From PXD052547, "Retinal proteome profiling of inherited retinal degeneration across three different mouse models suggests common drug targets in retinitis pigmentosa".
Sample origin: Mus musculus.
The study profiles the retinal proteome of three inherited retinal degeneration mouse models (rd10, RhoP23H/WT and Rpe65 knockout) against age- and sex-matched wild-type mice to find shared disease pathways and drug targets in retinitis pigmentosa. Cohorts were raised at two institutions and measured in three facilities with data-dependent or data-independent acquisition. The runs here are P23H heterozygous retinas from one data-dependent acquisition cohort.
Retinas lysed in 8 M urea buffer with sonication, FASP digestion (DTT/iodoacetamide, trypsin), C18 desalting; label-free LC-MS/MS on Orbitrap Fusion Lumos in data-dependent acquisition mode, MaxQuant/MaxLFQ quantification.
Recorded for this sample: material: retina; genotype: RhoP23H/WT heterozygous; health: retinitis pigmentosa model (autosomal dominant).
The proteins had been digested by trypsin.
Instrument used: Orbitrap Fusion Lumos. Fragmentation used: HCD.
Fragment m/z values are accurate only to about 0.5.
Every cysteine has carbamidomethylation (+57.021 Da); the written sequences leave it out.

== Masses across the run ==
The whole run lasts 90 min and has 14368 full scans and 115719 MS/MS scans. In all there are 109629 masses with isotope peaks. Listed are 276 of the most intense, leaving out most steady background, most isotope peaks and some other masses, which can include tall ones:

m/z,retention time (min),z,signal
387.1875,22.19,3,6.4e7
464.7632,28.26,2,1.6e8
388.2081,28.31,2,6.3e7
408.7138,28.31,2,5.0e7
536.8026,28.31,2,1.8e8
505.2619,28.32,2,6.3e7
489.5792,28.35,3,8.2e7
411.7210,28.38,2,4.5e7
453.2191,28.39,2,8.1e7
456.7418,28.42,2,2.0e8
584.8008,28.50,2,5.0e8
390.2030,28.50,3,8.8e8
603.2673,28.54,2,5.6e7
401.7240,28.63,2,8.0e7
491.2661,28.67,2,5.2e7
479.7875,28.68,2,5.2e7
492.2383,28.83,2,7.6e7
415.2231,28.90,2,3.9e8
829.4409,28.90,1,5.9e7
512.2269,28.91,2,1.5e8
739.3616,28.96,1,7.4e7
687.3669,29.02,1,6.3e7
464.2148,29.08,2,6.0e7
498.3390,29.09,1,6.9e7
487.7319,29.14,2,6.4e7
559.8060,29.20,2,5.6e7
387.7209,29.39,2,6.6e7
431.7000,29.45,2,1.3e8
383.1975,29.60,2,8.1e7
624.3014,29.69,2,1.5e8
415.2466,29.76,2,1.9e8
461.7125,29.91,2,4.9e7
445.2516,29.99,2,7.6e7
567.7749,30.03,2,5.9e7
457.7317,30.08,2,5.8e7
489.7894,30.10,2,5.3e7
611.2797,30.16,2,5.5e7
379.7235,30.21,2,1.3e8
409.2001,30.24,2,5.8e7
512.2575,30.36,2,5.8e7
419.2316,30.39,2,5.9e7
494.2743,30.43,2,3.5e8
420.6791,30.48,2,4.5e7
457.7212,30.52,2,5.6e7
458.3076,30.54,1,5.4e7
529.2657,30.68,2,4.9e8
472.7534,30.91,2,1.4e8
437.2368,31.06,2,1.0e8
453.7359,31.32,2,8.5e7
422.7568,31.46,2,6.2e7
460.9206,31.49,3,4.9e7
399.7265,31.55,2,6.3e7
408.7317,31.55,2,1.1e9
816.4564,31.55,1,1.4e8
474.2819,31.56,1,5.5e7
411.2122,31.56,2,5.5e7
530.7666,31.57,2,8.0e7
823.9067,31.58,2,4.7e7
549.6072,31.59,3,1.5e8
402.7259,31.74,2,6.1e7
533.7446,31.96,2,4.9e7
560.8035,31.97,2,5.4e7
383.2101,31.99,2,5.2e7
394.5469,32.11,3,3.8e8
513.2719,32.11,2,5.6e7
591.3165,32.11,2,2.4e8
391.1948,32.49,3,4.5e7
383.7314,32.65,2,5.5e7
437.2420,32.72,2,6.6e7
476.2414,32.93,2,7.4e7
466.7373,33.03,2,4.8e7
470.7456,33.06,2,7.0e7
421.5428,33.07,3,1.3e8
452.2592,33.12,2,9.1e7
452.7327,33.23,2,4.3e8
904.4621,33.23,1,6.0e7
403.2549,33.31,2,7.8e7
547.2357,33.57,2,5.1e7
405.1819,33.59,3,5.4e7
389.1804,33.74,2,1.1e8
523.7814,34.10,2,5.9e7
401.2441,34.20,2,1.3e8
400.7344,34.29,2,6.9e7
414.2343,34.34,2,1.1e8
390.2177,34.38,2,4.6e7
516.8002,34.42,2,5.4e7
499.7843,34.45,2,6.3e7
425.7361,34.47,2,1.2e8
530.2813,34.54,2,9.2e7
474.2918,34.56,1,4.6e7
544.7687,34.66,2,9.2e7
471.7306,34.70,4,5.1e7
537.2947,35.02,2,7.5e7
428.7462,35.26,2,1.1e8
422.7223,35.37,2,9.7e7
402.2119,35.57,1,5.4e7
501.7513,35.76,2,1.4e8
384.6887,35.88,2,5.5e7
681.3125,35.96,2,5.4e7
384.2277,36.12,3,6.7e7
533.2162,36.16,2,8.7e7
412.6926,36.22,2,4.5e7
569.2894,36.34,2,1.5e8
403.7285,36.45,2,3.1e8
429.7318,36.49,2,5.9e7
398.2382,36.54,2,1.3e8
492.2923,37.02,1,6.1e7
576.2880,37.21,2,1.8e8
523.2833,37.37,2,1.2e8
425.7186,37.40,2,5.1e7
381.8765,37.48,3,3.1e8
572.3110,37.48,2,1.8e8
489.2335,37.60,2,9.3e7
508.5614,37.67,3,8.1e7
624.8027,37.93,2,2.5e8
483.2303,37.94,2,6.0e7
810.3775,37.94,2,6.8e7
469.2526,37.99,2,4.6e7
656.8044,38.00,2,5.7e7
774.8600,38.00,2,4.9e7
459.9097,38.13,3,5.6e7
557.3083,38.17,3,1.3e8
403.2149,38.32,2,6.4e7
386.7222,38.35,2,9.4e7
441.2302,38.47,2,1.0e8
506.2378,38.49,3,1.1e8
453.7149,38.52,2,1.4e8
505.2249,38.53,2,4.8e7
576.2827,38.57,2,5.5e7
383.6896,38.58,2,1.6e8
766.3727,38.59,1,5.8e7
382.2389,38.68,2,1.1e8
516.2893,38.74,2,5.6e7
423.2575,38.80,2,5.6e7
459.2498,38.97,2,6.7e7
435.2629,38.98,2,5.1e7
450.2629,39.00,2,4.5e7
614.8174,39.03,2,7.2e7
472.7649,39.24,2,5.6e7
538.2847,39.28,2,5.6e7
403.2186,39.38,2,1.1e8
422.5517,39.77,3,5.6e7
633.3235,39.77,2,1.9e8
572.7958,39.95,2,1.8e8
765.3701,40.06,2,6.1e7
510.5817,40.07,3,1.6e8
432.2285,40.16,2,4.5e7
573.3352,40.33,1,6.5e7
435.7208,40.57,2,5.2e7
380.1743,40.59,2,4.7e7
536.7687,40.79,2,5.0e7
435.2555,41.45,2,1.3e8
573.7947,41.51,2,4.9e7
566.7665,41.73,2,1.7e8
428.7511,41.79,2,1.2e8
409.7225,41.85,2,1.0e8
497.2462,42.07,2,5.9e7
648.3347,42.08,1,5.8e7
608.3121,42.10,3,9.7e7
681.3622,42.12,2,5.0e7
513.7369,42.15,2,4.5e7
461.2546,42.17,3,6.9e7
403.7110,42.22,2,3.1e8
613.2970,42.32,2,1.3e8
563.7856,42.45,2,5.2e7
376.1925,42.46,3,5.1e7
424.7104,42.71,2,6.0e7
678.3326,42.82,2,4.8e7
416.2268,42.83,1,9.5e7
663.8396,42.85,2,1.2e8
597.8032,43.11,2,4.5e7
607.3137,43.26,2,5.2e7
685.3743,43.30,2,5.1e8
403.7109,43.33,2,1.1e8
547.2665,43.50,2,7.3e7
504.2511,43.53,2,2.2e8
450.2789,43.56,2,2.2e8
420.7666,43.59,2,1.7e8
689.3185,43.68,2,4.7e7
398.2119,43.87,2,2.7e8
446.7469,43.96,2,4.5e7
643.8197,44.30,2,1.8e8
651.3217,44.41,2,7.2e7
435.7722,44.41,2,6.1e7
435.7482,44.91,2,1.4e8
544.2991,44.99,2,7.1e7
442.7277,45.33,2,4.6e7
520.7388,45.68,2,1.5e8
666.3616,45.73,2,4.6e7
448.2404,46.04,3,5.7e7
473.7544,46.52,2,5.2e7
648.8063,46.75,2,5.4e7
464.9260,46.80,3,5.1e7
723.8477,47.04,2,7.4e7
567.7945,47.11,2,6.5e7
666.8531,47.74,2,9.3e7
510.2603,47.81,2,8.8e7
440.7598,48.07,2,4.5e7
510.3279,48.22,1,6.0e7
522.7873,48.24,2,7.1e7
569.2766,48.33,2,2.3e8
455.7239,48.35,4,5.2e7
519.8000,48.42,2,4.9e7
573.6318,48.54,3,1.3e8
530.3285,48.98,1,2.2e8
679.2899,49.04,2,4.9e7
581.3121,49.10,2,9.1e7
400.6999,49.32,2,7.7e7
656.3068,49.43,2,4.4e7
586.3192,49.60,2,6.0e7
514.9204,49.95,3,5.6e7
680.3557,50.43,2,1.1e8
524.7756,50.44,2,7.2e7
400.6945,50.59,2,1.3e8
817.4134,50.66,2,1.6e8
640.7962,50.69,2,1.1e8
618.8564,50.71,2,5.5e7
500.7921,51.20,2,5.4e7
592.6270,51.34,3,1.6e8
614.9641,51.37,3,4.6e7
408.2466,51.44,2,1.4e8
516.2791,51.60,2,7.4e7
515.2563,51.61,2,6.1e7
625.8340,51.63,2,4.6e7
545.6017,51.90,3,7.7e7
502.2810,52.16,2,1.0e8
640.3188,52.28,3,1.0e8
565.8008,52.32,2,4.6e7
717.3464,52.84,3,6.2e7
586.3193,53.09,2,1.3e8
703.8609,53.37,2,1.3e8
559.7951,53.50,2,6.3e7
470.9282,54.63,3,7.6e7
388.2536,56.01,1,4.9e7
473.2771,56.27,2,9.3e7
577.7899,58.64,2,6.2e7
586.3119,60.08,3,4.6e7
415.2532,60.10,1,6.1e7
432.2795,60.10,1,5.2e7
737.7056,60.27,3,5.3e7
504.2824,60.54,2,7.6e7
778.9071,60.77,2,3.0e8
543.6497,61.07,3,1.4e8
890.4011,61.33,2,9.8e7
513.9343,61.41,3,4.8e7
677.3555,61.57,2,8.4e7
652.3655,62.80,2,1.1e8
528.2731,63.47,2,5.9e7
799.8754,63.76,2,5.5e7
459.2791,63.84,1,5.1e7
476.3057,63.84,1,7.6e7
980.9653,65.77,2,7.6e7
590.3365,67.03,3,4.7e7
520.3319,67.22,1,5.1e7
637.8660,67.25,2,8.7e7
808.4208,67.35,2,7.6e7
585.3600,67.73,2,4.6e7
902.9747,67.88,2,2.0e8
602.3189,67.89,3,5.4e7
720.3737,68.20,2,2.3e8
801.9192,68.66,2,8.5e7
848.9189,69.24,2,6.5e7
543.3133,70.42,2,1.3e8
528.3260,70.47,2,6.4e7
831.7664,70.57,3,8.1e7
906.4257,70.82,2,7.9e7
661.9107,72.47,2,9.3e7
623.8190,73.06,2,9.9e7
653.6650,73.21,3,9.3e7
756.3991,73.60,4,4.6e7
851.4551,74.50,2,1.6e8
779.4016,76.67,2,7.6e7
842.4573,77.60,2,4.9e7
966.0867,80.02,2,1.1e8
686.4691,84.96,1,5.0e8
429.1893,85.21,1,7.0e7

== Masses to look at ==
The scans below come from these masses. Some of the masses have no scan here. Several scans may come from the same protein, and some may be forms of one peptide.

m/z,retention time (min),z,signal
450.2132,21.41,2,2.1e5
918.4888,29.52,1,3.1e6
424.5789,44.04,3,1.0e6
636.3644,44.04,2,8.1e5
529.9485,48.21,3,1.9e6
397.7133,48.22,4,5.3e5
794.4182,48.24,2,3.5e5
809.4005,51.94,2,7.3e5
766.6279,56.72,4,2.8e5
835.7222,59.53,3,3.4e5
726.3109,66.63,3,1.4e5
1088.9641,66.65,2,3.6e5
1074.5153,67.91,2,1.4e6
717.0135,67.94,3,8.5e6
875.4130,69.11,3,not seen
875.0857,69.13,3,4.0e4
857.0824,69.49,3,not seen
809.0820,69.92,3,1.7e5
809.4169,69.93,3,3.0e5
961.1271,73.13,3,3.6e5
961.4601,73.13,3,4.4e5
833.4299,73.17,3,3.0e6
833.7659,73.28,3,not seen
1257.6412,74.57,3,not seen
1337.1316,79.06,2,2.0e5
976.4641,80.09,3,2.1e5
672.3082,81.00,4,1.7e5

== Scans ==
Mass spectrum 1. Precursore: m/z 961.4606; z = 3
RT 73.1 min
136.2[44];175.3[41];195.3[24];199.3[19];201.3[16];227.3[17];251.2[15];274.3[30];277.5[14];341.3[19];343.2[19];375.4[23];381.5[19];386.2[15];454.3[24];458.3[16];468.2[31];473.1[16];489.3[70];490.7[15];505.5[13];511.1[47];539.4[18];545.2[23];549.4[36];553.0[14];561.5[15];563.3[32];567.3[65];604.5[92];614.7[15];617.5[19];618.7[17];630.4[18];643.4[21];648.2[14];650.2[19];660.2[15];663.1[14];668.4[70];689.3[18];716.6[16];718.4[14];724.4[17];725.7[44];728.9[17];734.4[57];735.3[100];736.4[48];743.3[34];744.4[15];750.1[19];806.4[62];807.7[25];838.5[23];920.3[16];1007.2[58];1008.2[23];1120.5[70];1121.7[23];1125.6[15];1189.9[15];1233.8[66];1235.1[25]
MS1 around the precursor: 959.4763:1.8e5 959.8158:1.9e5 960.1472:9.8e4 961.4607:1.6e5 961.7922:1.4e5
Suggested sequence: GHADSVTGLSLSSEGSYLLSNAMDNTVR at M+1
Chance of being right: 0.90
From: U5 small nuclear ribonucleoprotein 40 kDa protein (Snrnp40, Q6PE01)
Fragment ions: 136.2 (imm(Y)), 175.3 (y1), 195.3 (b2), 274.3 (y2), 375.4 (y3), 468.2 (b5), 489.3 (y4), 549.4 (b6-18), 563.3 (b12^2), 567.3 (b6), 604.5 (y5), 617.5 (y11^2), 668.4 (b7), 718.4 (y6-17), 734.4 (b16-18^2), 735.3 (y6), 736.4 (y6 isotope), 743.3 (b16^2), 806.4 (y7), 838.5 (b9), 920.3 (y8), 1120.5 (y10), 1121.7 (y10 isotope), 1125.6 (b12), 1233.8 (y11)

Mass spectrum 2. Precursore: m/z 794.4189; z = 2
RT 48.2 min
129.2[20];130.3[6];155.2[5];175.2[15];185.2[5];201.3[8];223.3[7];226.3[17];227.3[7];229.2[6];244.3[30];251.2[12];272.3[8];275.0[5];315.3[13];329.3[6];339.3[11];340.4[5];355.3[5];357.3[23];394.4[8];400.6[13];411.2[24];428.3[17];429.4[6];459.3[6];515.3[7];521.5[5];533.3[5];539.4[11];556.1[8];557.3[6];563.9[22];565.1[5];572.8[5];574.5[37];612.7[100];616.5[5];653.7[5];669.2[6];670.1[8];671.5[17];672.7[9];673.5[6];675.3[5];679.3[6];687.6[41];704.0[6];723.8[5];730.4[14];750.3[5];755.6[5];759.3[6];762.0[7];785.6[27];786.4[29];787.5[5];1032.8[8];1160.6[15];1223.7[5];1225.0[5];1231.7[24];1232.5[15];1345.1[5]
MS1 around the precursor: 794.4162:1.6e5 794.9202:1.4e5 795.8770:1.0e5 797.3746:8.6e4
Suggested sequence: KDIAQDMVLYHVR
Chance of being right: 0.99
From: Rod cGMP-specific 3',5'-cyclic phosphodiesterase subunit beta (Pde6b, P23440)
Fragment ions: 175.2 (y1), 226.3 (b2-18), 244.3 (b2), 329.3 (a3), 339.3 (b3-18), 357.3 (b3), 411.2 (y3 or b4-17), 428.3 (b4), 429.4 (b4 isotope), 459.3 (y7^2), 539.4 (b5-17), 556.1 (b5 or y4-18), 574.5 (y4), 616.5 (y10^2), 671.5 (b6), 672.7 (b6 isotope), 687.6 (y5), 730.4 (y12^2), 785.6 (parent-18^2), 786.4 (y6), 787.5 (y6 isotope), 1032.8 (y8), 1160.6 (y9), 1231.7 (y10)

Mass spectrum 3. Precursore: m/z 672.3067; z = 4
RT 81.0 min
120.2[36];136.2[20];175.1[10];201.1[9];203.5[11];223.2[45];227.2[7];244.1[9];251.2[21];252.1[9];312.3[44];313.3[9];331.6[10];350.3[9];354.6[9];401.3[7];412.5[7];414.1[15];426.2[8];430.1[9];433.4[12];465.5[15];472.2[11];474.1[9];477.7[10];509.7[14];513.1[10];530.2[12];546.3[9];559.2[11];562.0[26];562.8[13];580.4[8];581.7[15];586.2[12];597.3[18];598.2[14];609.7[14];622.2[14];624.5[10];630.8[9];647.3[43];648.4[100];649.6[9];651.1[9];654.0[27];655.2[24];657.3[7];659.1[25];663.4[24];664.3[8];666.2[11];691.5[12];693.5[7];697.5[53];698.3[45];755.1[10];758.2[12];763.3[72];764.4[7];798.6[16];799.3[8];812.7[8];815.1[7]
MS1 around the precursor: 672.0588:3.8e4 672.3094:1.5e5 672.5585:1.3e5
Suggested sequence: SYYTDLEAFAMVTAGLCHDIDHR at M+1
Chance of being right: 0.40
From: Rod cGMP-specific 3',5'-cyclic phosphodiesterase subunit beta (Pde6b, P23440), if the peptide is right
Fragment ions: 120.2 (imm(F)), 136.2 (imm(Y)), 175.1 (y1), 223.2 (a2), 251.2 (b2), 312.3 (y2), 414.1 (b3), 562.0 (y9^2), 697.5 (y12^2), 763.3 (y13^2), 798.6 (y14^2), 812.7 (y21^3)

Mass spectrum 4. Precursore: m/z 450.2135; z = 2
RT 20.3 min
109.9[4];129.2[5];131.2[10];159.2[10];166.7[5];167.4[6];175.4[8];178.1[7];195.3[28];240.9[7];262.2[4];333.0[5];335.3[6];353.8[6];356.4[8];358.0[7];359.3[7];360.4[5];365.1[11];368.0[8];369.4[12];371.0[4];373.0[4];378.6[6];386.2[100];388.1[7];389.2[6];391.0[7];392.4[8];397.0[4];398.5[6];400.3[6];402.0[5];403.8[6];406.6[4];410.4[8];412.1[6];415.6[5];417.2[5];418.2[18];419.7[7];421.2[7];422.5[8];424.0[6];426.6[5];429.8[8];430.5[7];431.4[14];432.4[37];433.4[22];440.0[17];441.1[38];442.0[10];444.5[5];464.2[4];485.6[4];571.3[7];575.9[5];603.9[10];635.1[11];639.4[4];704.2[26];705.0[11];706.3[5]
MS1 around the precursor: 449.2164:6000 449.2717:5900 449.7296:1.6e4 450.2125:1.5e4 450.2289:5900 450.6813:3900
Suggested sequence: unassigned

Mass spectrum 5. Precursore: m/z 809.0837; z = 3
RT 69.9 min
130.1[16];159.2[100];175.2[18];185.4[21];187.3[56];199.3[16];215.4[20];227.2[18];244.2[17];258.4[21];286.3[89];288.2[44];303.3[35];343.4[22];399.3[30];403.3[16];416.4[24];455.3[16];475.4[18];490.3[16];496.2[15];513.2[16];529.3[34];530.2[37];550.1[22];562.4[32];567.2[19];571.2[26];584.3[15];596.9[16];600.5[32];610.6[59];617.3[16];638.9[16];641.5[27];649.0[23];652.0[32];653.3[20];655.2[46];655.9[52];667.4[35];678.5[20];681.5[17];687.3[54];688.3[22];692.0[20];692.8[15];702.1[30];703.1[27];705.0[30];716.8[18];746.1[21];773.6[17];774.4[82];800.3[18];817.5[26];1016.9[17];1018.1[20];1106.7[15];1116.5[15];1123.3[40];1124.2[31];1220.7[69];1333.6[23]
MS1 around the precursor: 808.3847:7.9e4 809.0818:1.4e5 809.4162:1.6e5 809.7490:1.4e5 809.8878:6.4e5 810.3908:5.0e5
Suggested sequence: ILNAHMDSLQWVDQSSALLQR
Chance of being right: 0.99
From: Nuclear pore glycoprotein p62 (Nup62, Q63850)
Fragment ions: 159.2 (imm(W)), 175.2 (y1), 227.2 (b2), 303.3 (y2), 416.4 (y3), 529.3 (y4), 562.4 (b10^2), 600.5 (y5), 652.0 (y11^2), 655.2 (b11^2), 687.3 (y6), 688.3 (y6 isotope), 705.0 (b12^2), 774.4 (y7), 817.5 (b14-18^2), 1116.5 (y10), 1123.3 (b10), 1124.2 (b10 isotope)

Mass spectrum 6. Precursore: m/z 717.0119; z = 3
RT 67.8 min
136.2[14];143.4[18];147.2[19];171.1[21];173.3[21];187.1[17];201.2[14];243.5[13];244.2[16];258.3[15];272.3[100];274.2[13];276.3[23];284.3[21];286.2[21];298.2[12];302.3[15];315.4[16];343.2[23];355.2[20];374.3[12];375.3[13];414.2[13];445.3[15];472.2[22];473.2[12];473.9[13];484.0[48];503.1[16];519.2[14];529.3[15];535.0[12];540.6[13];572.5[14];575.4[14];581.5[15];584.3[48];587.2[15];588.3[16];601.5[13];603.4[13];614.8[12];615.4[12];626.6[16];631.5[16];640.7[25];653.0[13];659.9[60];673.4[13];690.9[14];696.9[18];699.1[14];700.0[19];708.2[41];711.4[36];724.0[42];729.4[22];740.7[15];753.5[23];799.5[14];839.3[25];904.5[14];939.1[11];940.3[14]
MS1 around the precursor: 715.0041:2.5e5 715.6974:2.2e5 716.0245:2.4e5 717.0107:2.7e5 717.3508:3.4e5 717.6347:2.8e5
Suggested sequence: GDVAEGDLIEHFSQFGAVEK at M+1
Chance of being right: 0.65
Lower-ranked matches: GDVAEGDLIEHFSQ[Deamidated]FGAVEK 0.20
Either deamidation, or the instrument picked a heavier isotope.
From: Heterogeneous nuclear ribonucleoprotein A0 (Hnrnpa0, Q9CX86)
Fragment ions under the best match: 147.2 (y1), 173.3 (b2), 244.2 (a3), 272.3 (b3), 276.3 (y2), 343.2 (b4), 375.3 (y3), 472.2 (b5), 529.3 (b6), 575.4 (y10^2), 839.3 (y15^2), 939.1 (y17^2)

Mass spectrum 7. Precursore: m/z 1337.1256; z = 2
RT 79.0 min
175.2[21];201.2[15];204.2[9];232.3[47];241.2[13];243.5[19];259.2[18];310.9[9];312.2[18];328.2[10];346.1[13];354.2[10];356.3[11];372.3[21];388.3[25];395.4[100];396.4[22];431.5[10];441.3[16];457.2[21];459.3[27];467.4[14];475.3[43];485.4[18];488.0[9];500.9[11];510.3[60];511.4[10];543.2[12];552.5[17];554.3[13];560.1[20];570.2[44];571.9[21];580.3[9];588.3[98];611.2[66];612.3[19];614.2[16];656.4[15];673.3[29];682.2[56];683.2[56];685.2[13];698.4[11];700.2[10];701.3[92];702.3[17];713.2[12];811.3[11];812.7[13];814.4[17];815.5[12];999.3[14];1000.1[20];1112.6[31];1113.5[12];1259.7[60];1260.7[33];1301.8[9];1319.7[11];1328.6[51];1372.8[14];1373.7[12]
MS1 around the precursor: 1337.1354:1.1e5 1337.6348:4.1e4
Suggested sequence: LSEEEILEN[Deamidated]QDLFLTSEATDYGR
Chance of being right: 0.50
Lower-ranked matches: LSEEEILENQ[Deamidated]DLFLTSEATDYGR 0.30; LSEEEILENQDLFLTSEATDYGR at M+1 0.15
From: Reticulocalbin-2 (Rcn2, Q8BP92)
Fragment ions under the best match: 175.2 (y1), 201.2 (b2), 232.3 (y2), 312.2 (b3-18), 395.4 (y3), 396.4 (y3 isotope), 441.3 (b4-18), 459.3 (b4), 510.3 (y4), 511.4 (y4 isotope), 570.2 (b5-18), 588.3 (b5), 611.2 (y5), 612.3 (y5 isotope), 673.3 (a6), 682.2 (y6), 701.3 (b6), 702.3 (b6 isotope), 811.3 (y7), 814.4 (b7), 999.3 (y9), 1112.6 (y10), 1113.5 (y10 isotope), 1259.7 (y11), 1260.7 (y11 isotope), 1328.6 (parent-18^2), 1372.8 (y12), 1373.7 (y12 isotope)

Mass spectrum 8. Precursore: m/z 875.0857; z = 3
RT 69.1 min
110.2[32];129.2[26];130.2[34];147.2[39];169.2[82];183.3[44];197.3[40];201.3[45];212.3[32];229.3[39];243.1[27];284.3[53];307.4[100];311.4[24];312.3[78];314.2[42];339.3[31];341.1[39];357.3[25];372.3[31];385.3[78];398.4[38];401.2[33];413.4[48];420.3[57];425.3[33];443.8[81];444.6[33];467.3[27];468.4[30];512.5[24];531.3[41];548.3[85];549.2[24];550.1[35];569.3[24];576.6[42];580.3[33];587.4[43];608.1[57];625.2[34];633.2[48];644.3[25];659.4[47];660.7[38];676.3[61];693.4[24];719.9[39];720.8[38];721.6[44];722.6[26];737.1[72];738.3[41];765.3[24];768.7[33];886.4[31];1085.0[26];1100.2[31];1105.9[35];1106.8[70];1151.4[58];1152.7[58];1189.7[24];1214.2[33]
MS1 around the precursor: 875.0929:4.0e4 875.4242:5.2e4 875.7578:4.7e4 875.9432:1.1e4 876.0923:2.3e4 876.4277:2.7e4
Suggested sequence: DIIEHLNMAGGPADTSDPLQQICK
Chance of being right: 0.99
From: Nuclear pore glycoprotein p62 (Nup62, Q63850)
Fragment ions: 110.2 (imm(H)), 129.2 (y1-18), 147.2 (y1), 229.3 (b2), 307.4 (y2), 314.2 (a3), 420.3 (y3), 548.3 (y4), 549.2 (y4 isotope), 576.6 (b11^2), 625.2 (b12^2), 660.7 (b13^2), 676.3 (y5), 693.4 (a6), 721.6 (b6), 722.6 (b6 isotope), 737.1 (y13^2), 765.3 (y14^2), 768.7 (b15^2), 886.4 (y7), 1151.4 (b11), 1189.7 (y10)

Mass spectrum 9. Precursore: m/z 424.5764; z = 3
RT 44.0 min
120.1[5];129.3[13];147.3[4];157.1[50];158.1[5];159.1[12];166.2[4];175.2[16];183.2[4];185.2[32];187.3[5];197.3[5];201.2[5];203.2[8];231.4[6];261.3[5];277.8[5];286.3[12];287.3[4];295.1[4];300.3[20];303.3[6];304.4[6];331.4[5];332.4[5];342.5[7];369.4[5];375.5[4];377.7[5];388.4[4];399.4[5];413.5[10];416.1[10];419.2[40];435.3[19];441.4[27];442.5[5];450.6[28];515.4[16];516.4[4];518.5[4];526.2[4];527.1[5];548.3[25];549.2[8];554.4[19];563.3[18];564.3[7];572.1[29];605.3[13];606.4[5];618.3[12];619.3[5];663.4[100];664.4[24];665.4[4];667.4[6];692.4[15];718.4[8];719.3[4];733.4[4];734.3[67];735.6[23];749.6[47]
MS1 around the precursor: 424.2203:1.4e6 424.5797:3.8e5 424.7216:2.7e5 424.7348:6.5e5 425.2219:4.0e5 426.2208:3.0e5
Suggested sequence: RGQVLLWSANK
Chance of being right: 0.99
From: Rod cGMP-specific 3',5'-cyclic phosphodiesterase subunit beta (Pde6b, P23440)
Fragment ions: 129.3 (a1 or y1-18), 159.1 (imm(W)), 261.3 (y2), 277.8 (b5^2), 303.3 (y5^2), 416.1 (y7^2), 419.2 (y4), 441.4 (b4), 442.5 (b4 isotope), 554.4 (b5), 563.3 (b10^2), 605.3 (y5), 606.4 (y5 isotope), 667.4 (b6), 718.4 (y6), 719.3 (y6 isotope)

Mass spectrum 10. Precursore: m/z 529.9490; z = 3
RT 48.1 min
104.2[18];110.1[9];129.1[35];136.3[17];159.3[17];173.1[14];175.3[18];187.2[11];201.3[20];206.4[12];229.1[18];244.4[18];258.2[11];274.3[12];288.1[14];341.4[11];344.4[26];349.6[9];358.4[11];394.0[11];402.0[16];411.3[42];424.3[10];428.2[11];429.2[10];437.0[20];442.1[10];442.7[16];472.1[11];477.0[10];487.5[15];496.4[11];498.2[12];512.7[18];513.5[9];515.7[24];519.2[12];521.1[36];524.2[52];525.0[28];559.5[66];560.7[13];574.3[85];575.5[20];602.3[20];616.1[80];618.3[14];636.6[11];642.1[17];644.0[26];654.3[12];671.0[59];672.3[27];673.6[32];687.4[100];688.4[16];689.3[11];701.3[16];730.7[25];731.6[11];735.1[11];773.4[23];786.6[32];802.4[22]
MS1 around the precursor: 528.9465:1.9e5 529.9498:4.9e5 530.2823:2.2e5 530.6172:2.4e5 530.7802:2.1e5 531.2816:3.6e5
Same neutral mass as scan 2, at another charge and at about the same time. The peaks in common include scan 2's b4, y1, y4, y5, y6, y10^2 and y12^2.
Suggested sequence: KDIAQDMVLYHVR
Chance of being right: 0.99
From: Rod cGMP-specific 3',5'-cyclic phosphodiesterase subunit beta (Pde6b, P23440)
Fragment ions: 104.2 (imm(M)), 110.1 (imm(H)), 175.3 (y1), 274.3 (y2), 394.0 (y6^2), 402.0 (b7^2), 411.3 (y3), 428.2 (b4), 524.2 (parent-18^3), 574.3 (y4), 616.1 (y10^2), 687.4 (y5), 688.4 (y5 isotope), 730.7 (y12^2), 786.6 (y6), 802.4 (b7)

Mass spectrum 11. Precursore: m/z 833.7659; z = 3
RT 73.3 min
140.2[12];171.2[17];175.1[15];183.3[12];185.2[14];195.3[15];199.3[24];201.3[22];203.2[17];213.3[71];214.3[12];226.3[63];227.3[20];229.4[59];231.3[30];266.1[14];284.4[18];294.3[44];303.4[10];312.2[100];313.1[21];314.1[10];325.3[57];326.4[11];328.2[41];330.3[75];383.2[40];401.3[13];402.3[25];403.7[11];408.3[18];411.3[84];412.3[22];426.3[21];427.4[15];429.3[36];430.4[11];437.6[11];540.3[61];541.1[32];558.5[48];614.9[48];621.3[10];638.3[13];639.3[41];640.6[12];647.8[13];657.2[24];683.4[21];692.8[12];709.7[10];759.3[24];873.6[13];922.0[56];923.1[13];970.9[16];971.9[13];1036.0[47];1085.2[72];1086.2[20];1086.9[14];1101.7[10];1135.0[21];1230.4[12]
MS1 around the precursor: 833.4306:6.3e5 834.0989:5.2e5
Suggested sequence: ETVVEVPQVTWEDIGGLEDVKR at M+1
Chance of being right: 0.70
Lower-ranked matches: ETVVEVPQ[Deamidated]VTWEDIGGLEDVKR 0.15
Either deamidation, or the instrument picked a heavier isotope.
From: Transitional endoplasmic reticulum ATPase (Vcp, Q01853)
Fragment ions under the best match: 175.1 (y1), 203.2 (a2), 231.3 (b2), 303.4 (y2), 312.2 (b3-18), 330.3 (b3), 401.3 (a4), 402.3 (y3), 411.3 (y11^3 or b4-18), 429.3 (b4), 430.4 (b4 isotope), 558.5 (b5), 614.9 (y16^3), 639.3 (b6-18), 759.3 (y6 or y13^2), 873.6 (y8), 1085.2 (y19^2), 1101.7 (y10), 1135.0 (y20^2)

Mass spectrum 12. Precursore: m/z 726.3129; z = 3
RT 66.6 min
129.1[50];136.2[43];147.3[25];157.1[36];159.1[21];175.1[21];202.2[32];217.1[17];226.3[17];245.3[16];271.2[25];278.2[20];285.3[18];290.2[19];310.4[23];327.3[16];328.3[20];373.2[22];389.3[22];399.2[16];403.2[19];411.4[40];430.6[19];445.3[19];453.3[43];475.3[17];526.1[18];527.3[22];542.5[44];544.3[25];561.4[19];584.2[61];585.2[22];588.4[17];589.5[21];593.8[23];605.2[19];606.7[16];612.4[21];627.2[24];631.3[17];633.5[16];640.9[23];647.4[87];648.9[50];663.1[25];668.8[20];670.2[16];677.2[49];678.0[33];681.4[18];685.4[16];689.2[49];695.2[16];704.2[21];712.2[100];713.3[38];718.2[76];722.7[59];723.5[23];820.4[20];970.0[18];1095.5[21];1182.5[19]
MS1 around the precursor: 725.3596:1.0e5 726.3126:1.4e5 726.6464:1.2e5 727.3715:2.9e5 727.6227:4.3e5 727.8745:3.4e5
Suggested sequence: NSDGAVTWDEYNIQMYDR
Chance of being right: 0.90
From: Reticulocalbin-2 (Rcn2, Q8BP92)
Fragment ions: 136.2 (imm(Y)), 157.1 (y1-18), 159.1 (imm(W)), 175.1 (y1), 202.2 (b2), 290.2 (y2), 445.3 (b5), 453.3 (y3), 527.3 (b6-17), 544.3 (b6), 584.2 (y4), 585.2 (y4 isotope), 627.2 (b7-18), 677.2 (b12^2), 695.2 (y5-17), 712.2 (y5), 713.3 (y5 isotope)

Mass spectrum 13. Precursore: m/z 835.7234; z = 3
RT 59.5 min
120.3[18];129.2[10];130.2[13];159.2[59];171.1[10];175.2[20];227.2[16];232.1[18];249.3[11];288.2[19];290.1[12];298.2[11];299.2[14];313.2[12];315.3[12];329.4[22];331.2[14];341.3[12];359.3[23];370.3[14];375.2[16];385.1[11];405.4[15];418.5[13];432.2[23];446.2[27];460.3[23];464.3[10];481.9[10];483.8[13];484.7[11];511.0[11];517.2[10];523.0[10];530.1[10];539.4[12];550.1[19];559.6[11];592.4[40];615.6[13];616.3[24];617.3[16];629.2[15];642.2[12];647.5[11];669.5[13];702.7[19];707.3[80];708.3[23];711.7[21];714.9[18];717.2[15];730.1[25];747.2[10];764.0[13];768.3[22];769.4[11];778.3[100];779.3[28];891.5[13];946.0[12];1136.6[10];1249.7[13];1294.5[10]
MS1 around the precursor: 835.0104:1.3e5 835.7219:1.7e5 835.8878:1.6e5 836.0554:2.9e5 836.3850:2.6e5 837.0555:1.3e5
Suggested sequence: KLSPENVAGACEDGWLADCGSLR
Chance of being right: 0.99
From: Rod cGMP-specific 3',5'-cyclic phosphodiesterase subunit beta (Pde6b, P23440)
Fragment ions: 159.2 (imm(W)), 175.2 (y1), 288.2 (y2), 375.2 (y3), 432.2 (y4), 446.2 (y8^2), 539.4 (y9^2), 592.4 (y5), 707.3 (y6), 708.3 (y6 isotope), 714.9 (b14^2), 768.3 (b7), 769.4 (b7 isotope), 778.3 (y7), 779.3 (y7 isotope), 891.5 (y8), 1249.7 (y11)

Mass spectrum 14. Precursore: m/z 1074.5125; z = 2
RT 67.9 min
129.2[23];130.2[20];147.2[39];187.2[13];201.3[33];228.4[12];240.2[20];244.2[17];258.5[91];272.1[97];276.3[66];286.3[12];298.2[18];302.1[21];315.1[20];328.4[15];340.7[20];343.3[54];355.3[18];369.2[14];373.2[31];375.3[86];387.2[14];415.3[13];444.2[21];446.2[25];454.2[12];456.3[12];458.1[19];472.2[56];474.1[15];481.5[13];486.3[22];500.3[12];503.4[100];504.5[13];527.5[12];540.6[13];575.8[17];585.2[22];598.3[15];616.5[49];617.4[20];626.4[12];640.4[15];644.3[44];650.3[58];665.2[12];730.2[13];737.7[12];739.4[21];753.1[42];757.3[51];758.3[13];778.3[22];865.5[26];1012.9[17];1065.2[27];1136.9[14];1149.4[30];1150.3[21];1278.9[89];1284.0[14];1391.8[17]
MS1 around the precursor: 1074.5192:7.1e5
Suggested sequence: GDVAEGDLIEHFSQFGAVEK
Chance of being right: 0.99
From: Heterogeneous nuclear ribonucleoprotein A0 (Hnrnpa0, Q9CX86)
Fragment ions: 129.2 (y1-18), 147.2 (y1), 244.2 (a3), 272.1 (b3), 276.3 (y2), 315.1 (a4), 343.3 (b4), 375.3 (y3), 444.2 (a5), 446.2 (y4), 454.2 (b5-18), 472.2 (b5), 486.3 (y5-17), 503.4 (y5), 504.5 (y5 isotope), 626.4 (b7-18), 644.3 (b7), 650.3 (y6), 739.4 (b8-18), 753.1 (y13^2), 757.3 (b8), 758.3 (b8 isotope), 778.3 (y7), 865.5 (y8), 1149.4 (y10), 1150.3 (y10 isotope), 1278.9 (y11), 1391.8 (y12)

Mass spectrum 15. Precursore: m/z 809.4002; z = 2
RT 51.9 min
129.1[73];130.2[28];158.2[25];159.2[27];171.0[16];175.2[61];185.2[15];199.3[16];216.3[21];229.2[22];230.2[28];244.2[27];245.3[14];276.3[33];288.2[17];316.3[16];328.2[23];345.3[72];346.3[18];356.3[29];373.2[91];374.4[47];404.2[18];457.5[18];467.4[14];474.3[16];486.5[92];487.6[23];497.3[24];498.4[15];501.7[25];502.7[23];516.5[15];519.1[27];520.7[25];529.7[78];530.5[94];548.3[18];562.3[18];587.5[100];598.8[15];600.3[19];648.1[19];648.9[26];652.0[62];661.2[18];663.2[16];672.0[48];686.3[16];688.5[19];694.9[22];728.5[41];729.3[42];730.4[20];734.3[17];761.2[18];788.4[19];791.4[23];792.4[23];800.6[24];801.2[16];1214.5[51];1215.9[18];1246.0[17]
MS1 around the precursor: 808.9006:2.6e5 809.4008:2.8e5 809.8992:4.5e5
Suggested sequence: CDKDEIQ[Deamidated]EILPTR
Chance of being right: 0.80
From: Rod cGMP-specific 3',5'-cyclic phosphodiesterase subunit beta (Pde6b, P23440), if the peptide is right
Fragment ions: 158.2 (y1-17), 175.2 (y1), 276.3 (y2), 373.2 (y3), 404.2 (b3), 486.5 (y4), 487.6 (y4 isotope), 519.1 (b4), 648.1 (b5), 672.0 (y11^2 or b11^2), 728.5 (y6), 729.3 (y12^2), 761.2 (b6), 800.6 (parent-18^2), 1214.5 (y10)

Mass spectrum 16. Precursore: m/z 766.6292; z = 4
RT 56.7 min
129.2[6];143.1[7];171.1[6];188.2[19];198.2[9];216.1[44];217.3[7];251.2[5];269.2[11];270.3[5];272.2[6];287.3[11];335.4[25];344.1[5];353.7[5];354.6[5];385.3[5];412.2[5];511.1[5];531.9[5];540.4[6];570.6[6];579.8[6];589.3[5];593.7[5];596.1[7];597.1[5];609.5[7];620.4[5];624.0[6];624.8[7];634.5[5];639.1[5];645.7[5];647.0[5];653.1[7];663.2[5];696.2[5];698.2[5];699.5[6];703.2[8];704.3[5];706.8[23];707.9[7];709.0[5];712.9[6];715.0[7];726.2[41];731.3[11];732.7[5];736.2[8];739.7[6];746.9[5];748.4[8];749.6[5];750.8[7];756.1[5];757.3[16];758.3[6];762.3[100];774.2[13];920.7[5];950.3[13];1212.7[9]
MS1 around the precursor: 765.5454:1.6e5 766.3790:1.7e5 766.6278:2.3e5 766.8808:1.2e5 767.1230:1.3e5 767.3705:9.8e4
Suggested sequence: NTALETLHQNSITQVSIYEVDKQDCR at M+1
Chance of being right: 0.40
From: Actin-related protein 2/3 complex subunit 1A (Arpc1a, Q9R0Q6), if the peptide is right
Fragment ions: 188.2 (a2), 198.2 (b2-18), 216.1 (b2), 269.2 (b3-18), 287.3 (b3), 335.4 (y2), 706.8 (y5 or y11^2), 762.3 (parent-18^4), 774.2 (y19^3), 920.7 (y7), 1212.7 (y9)

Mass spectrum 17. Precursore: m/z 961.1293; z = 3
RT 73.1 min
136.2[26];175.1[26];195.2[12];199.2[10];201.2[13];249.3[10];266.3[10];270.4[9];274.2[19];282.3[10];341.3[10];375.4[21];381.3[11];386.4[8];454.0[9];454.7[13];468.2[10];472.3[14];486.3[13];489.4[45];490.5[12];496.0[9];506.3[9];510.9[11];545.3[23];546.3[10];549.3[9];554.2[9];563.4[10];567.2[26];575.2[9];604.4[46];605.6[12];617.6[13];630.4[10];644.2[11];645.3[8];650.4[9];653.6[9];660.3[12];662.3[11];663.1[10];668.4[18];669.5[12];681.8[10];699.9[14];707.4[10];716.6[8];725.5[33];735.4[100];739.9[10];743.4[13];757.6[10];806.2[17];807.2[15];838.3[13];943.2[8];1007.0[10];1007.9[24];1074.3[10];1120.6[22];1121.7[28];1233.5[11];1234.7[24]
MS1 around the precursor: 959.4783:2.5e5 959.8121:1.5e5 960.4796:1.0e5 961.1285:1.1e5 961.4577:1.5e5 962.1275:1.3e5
Suggested sequence: GHADSVTGLSLSSEGSYLLSNAMDNTVR
Chance of being right: 0.99
From: U5 small nuclear ribonucleoprotein 40 kDa protein (Snrnp40, Q6PE01)
Fragment ions: 136.2 (imm(Y)), 175.1 (y1), 195.2 (b2), 266.3 (b3), 274.2 (y2), 375.4 (y3), 381.3 (b4), 468.2 (b5), 472.3 (y4-17), 489.4 (y4), 490.5 (y4 isotope), 549.3 (b6-18), 563.4 (b12^2), 567.2 (b6), 604.4 (y5), 617.6 (y11^2), 650.4 (b7-18), 668.4 (b7), 699.9 (b15^2), 707.4 (b8-18), 725.5 (b8), 735.4 (y6), 743.4 (b16^2), 838.3 (b9), 1074.3 (b22^2), 1120.6 (y10)

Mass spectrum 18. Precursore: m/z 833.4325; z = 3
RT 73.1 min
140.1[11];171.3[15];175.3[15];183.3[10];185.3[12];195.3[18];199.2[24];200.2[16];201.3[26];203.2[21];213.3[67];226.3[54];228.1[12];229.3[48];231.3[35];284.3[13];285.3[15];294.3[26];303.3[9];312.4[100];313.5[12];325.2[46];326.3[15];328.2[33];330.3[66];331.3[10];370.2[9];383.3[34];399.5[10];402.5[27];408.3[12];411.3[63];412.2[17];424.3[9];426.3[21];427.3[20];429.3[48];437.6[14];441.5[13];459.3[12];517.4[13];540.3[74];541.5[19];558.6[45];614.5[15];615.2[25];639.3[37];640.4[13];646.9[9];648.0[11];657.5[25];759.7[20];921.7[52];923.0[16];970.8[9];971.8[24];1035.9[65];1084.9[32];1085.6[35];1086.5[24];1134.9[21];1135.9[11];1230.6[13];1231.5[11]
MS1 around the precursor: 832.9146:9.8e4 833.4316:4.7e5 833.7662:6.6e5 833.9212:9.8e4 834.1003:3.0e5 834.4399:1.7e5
Suggested sequence: ETVVEVPQVTWEDIGGLEDVKR
Chance of being right: 0.99
From: Transitional endoplasmic reticulum ATPase (Vcp, Q01853)
Fragment ions: 175.3 (y1), 203.2 (a2), 213.3 (b2-18), 231.3 (b2), 285.3 (y2-18), 303.3 (y2), 312.4 (b3-18), 330.3 (b3), 402.5 (y3), 411.3 (y11^3 or b4-18), 429.3 (b4), 437.6 (y8^2), 517.4 (y4), 558.6 (b5), 648.0 (y17^3), 657.5 (b6), 759.7 (y6 or y13^2), 921.7 (y16^2), 1035.9 (y18^2), 1084.9 (y19^2), 1134.9 (y20^2)

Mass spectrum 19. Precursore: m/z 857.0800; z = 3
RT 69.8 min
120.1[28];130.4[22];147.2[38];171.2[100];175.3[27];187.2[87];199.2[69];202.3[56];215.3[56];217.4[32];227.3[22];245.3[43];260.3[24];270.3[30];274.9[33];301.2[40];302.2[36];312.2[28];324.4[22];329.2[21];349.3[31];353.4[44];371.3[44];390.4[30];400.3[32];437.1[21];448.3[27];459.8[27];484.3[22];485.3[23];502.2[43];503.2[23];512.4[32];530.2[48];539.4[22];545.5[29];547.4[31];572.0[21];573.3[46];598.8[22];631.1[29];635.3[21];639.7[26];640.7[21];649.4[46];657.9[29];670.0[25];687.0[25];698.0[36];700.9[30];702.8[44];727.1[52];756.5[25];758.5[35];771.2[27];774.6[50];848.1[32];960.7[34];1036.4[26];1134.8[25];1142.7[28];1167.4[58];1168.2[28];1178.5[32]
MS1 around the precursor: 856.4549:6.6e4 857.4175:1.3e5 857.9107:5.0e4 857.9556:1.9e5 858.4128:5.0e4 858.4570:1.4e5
Suggested sequence: DVSSLFPDVVNCM[Oxidation]QTDNLELKK at M+1
Chance of being right: 0.45
Lower-ranked matches: DVSSLFPDVVN[Deamidated]CM[Oxidation]QTDNLELKK 0.20; DVSSLFPDVVNCM[Oxidation]Q[Deamidated]TDNLELKK 0.10
From: AP-2 complex subunit beta (Ap2b1, Q9DBG3), if the peptide is right
Fragment ions under the best match: 120.1 (imm(F)), 147.2 (y1), 187.2 (a2), 215.3 (b2), 484.3 (b5-18), 502.2 (b5), 649.4 (b6), 756.5 (y19^3), 960.7 (y8 or y16^2)

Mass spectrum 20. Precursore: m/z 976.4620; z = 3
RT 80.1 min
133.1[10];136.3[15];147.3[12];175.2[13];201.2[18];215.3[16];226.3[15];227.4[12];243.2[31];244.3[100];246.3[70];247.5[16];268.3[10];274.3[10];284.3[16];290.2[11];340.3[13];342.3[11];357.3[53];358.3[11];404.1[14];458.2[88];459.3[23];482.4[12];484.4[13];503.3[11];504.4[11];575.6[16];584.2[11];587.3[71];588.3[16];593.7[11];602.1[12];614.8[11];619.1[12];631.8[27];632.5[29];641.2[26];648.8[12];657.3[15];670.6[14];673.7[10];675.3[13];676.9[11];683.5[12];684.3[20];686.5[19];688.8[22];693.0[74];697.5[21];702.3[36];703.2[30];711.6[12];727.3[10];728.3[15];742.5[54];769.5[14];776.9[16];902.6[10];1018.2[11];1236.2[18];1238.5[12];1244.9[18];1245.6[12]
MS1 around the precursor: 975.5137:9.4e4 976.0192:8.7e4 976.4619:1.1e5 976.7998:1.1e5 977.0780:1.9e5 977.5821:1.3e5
Suggested sequence: YPNKYESIIATLCENLDSLDEPDAR at M+1
Chance of being right: 0.50
Lower-ranked matches: YPNKYESIIATLCEN[Deamidated]LDSLDEPDAR 0.25; YPN[Deamidated]KYESIIATLCENLDSLDEPDAR 0.10
From: AP-2 complex subunit beta (Ap2b1, Q9DBG3)
Fragment ions under the best match: 175.2 (y1), 243.2 (b2-18 or b4-18^2), 246.3 (y2), 357.3 (b3-18), 358.3 (b3-18 isotope), 458.2 (y4), 459.3 (y4 isotope), 503.3 (b4), 587.3 (y5), 588.3 (y5 isotope), 641.2 (b11^2), 684.3 (y6-18), 697.5 (b12^2), 702.3 (y6), 902.6 (y8), 1244.9 (y11)

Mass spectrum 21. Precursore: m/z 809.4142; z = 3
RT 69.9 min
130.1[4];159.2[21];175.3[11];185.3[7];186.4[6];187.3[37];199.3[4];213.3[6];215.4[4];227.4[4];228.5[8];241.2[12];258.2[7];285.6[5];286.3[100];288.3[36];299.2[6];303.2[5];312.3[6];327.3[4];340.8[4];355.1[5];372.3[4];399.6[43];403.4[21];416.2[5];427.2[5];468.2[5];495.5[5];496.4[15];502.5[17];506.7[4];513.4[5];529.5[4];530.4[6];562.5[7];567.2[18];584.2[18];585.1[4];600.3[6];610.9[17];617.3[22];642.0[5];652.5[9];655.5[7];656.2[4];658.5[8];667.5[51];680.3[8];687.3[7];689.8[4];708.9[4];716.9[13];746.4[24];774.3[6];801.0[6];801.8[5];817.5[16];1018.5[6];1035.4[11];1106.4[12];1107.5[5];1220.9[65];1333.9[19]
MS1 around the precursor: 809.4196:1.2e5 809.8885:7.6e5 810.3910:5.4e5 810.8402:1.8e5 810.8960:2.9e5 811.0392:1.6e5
Suggested sequence: ILNAHMDSLQWVDQSSALLQR at M+1
Chance of being right: 0.45
Lower-ranked matches: ILNAHMDSLQWVDQ[Deamidated]SSALLQR 0.40
Either deamidation, or the instrument picked a heavier isotope.
From: Nuclear pore glycoprotein p62 (Nup62, Q63850)
Fragment ions under the best match: 159.2 (imm(W)), 175.3 (y1), 199.3 (a2), 286.3 (y2-17), 303.2 (y2), 340.8 (b6^2), 416.2 (y3), 529.5 (y4), 562.5 (b10^2), 600.3 (y5), 655.5 (b11^2), 680.3 (b6), 687.3 (y6), 774.3 (y7), 817.5 (b14-18^2)

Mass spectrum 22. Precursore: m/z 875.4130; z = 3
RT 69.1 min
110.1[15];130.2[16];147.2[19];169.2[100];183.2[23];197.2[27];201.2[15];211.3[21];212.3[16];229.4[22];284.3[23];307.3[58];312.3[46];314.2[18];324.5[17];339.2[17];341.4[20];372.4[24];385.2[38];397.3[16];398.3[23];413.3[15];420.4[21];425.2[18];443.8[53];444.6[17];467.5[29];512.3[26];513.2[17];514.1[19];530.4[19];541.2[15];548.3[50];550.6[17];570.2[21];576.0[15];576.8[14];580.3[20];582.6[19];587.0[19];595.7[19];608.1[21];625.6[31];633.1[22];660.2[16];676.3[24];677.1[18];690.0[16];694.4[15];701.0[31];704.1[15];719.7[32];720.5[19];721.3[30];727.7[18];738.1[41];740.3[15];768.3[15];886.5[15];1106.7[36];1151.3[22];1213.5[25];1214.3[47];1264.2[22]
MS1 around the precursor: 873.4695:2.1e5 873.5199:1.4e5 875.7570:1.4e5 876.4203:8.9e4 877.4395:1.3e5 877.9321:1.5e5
Suggested sequence: DIIEHLN[Deamidated]MAGGPADTSDPLQQICK
Chance of being right: 0.35
Lower-ranked matches: DIIEHLNMAGGPADTSDPLQQICK at M+1 0.30
Either deamidation, or the instrument picked a heavier isotope.
From: Nuclear pore glycoprotein p62 (Nup62, Q63850), if the peptide is right
Fragment ions under the best match: 110.1 (imm(H)), 130.2 (y1-17), 147.2 (y1), 201.2 (a2), 307.3 (y2), 314.2 (a3), 420.4 (y3), 443.8 (y7^2), 530.4 (y4-18), 548.3 (y4), 625.6 (b12^2), 676.3 (y5), 721.3 (b6), 886.5 (y7)

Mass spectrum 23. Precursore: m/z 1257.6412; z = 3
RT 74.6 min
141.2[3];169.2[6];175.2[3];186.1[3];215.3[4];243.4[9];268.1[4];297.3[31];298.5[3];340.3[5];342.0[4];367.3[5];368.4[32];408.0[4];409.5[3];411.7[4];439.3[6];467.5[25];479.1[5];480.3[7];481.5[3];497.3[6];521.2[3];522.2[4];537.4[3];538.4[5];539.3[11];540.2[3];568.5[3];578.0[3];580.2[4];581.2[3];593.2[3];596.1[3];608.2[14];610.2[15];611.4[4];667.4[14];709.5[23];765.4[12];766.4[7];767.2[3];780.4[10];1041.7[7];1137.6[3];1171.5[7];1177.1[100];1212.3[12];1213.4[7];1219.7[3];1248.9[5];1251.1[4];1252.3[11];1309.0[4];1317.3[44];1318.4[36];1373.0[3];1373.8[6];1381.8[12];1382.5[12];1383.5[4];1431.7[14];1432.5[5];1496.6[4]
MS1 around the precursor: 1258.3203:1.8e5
Suggested sequence: IEPAQAVAEVEPLPEDYYTRPVN[Deamidated]LTEVTTLQQR
Chance of being right: 0.15
Lower-ranked matches: IEPAQAVAEVEPLPEDYYTRPVNLTEVTTLQQR at M+1 0.10; IEPAQAVAEVEPLPEDYYTRPVNLTEVTTLQQ[Deamidated]R 0.05; IEPAQAVAEVEPLPEDYYTRPVNLTEVTTLQ[Deamidated]QR 0.05
From: Dynactin subunit 4 (Dctn4, Q8CBY8), if the peptide is right
Fragment ions under the best match: 175.2 (y1), 215.3 (a2), 243.4 (b2), 340.3 (b3), 521.2 (b5-18), 522.2 (b5-17), 538.4 (y9^2), 539.3 (b5), 540.2 (b5 isotope), 610.2 (b6), 709.5 (b7), 780.4 (b8), 1137.6 (b11), 1177.1 (y31^3), 1212.3 (y20^2), 1317.3 (y22^2), 1382.5 (y23^2), 1431.7 (y24^2), 1496.6 (y25^2)

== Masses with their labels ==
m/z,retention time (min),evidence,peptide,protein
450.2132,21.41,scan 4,no label,-
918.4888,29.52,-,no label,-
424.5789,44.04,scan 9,RGQVLLWSANK,Pde6b
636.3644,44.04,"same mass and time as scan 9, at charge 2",RGQVLLWSANK,Pde6b
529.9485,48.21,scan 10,KDIAQDMVLYHVR,Pde6b
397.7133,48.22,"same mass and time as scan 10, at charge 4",KDIAQDMVLYHVR,Pde6b
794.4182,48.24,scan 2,KDIAQDMVLYHVR,Pde6b
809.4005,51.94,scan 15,CDKDEIQ[Deamidated]EILPTR (uncertain),"Pde6b, if the peptide is right"
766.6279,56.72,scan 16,NTALETLHQNSITQVSIYEVDKQDCR at M+1 (only a guess),"Arpc1a, if the peptide is right"
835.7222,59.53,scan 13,KLSPENVAGACEDGWLADCGSLR,Pde6b
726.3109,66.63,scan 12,NSDGAVTWDEYNIQMYDR,Rcn2
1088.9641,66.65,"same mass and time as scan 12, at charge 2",NSDGAVTWDEYNIQMYDR,Rcn2
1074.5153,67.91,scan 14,GDVAEGDLIEHFSQFGAVEK,Hnrnpa0
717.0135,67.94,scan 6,GDVAEGDLIEHFSQFGAVEK at M+1 (uncertain),Hnrnpa0
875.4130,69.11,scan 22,DIIEHLN[Deamidated]MAGGPADTSDPLQQICK (only a guess),"Nup62, if the peptide is right"
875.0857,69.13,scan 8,DIIEHLNMAGGPADTSDPLQQICK,Nup62
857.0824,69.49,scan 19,DVSSLFPDVVNCM[Oxidation]QTDNLELKK at M+1 (only a guess),"Ap2b1, if the peptide is right"
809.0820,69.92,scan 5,ILNAHMDSLQWVDQSSALLQR,Nup62
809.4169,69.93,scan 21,ILNAHMDSLQWVDQSSALLQR at M+1 (uncertain),Nup62
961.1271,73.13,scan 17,GHADSVTGLSLSSEGSYLLSNAMDNTVR,Snrnp40
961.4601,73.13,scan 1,GHADSVTGLSLSSEGSYLLSNAMDNTVR at M+1,Snrnp40
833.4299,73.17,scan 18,ETVVEVPQVTWEDIGGLEDVKR,Vcp
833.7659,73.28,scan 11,ETVVEVPQVTWEDIGGLEDVKR at M+1 (uncertain),Vcp
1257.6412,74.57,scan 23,IEPAQAVAEVEPLPEDYYTRPVN[Deamidated]LTEVTTLQQR (only a guess),"Dctn4, if the peptide is right"
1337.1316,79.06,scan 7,LSEEEILEN[Deamidated]QDLFLTSEATDYGR (modification uncertain),Rcn2
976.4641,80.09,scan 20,YPNKYESIIATLCENLDSLDEPDAR at M+1 (modification uncertain),Ap2b1
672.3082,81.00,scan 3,SYYTDLEAFAMVTAGLCHDIDHR at M+1 (only a guess),"Pde6b, if the peptide is right"

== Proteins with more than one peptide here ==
- Scans 2, 9, 10 and 13: 3 peptides of Rod cGMP-specific 3',5'-cyclic phosphodiesterase subunit beta (Pde6b, P23440). These scans cover residues 26-48, 235-245 and 445-457 of its 856 residues. Scans 3 and 15 may belong here too.
- Scans 5, 8 and 21: 2 peptides of Nuclear pore glycoprotein p62 (Nup62, Q63850). These scans cover residues 457-501 of its 526 residues. Scan 22 may belong here too.
- Scans 7 and 12: 2 peptides of Reticulocalbin-2 (Rcn2, Q8BP92). These scans cover residues 115-132 and 286-308 of its 320 residues.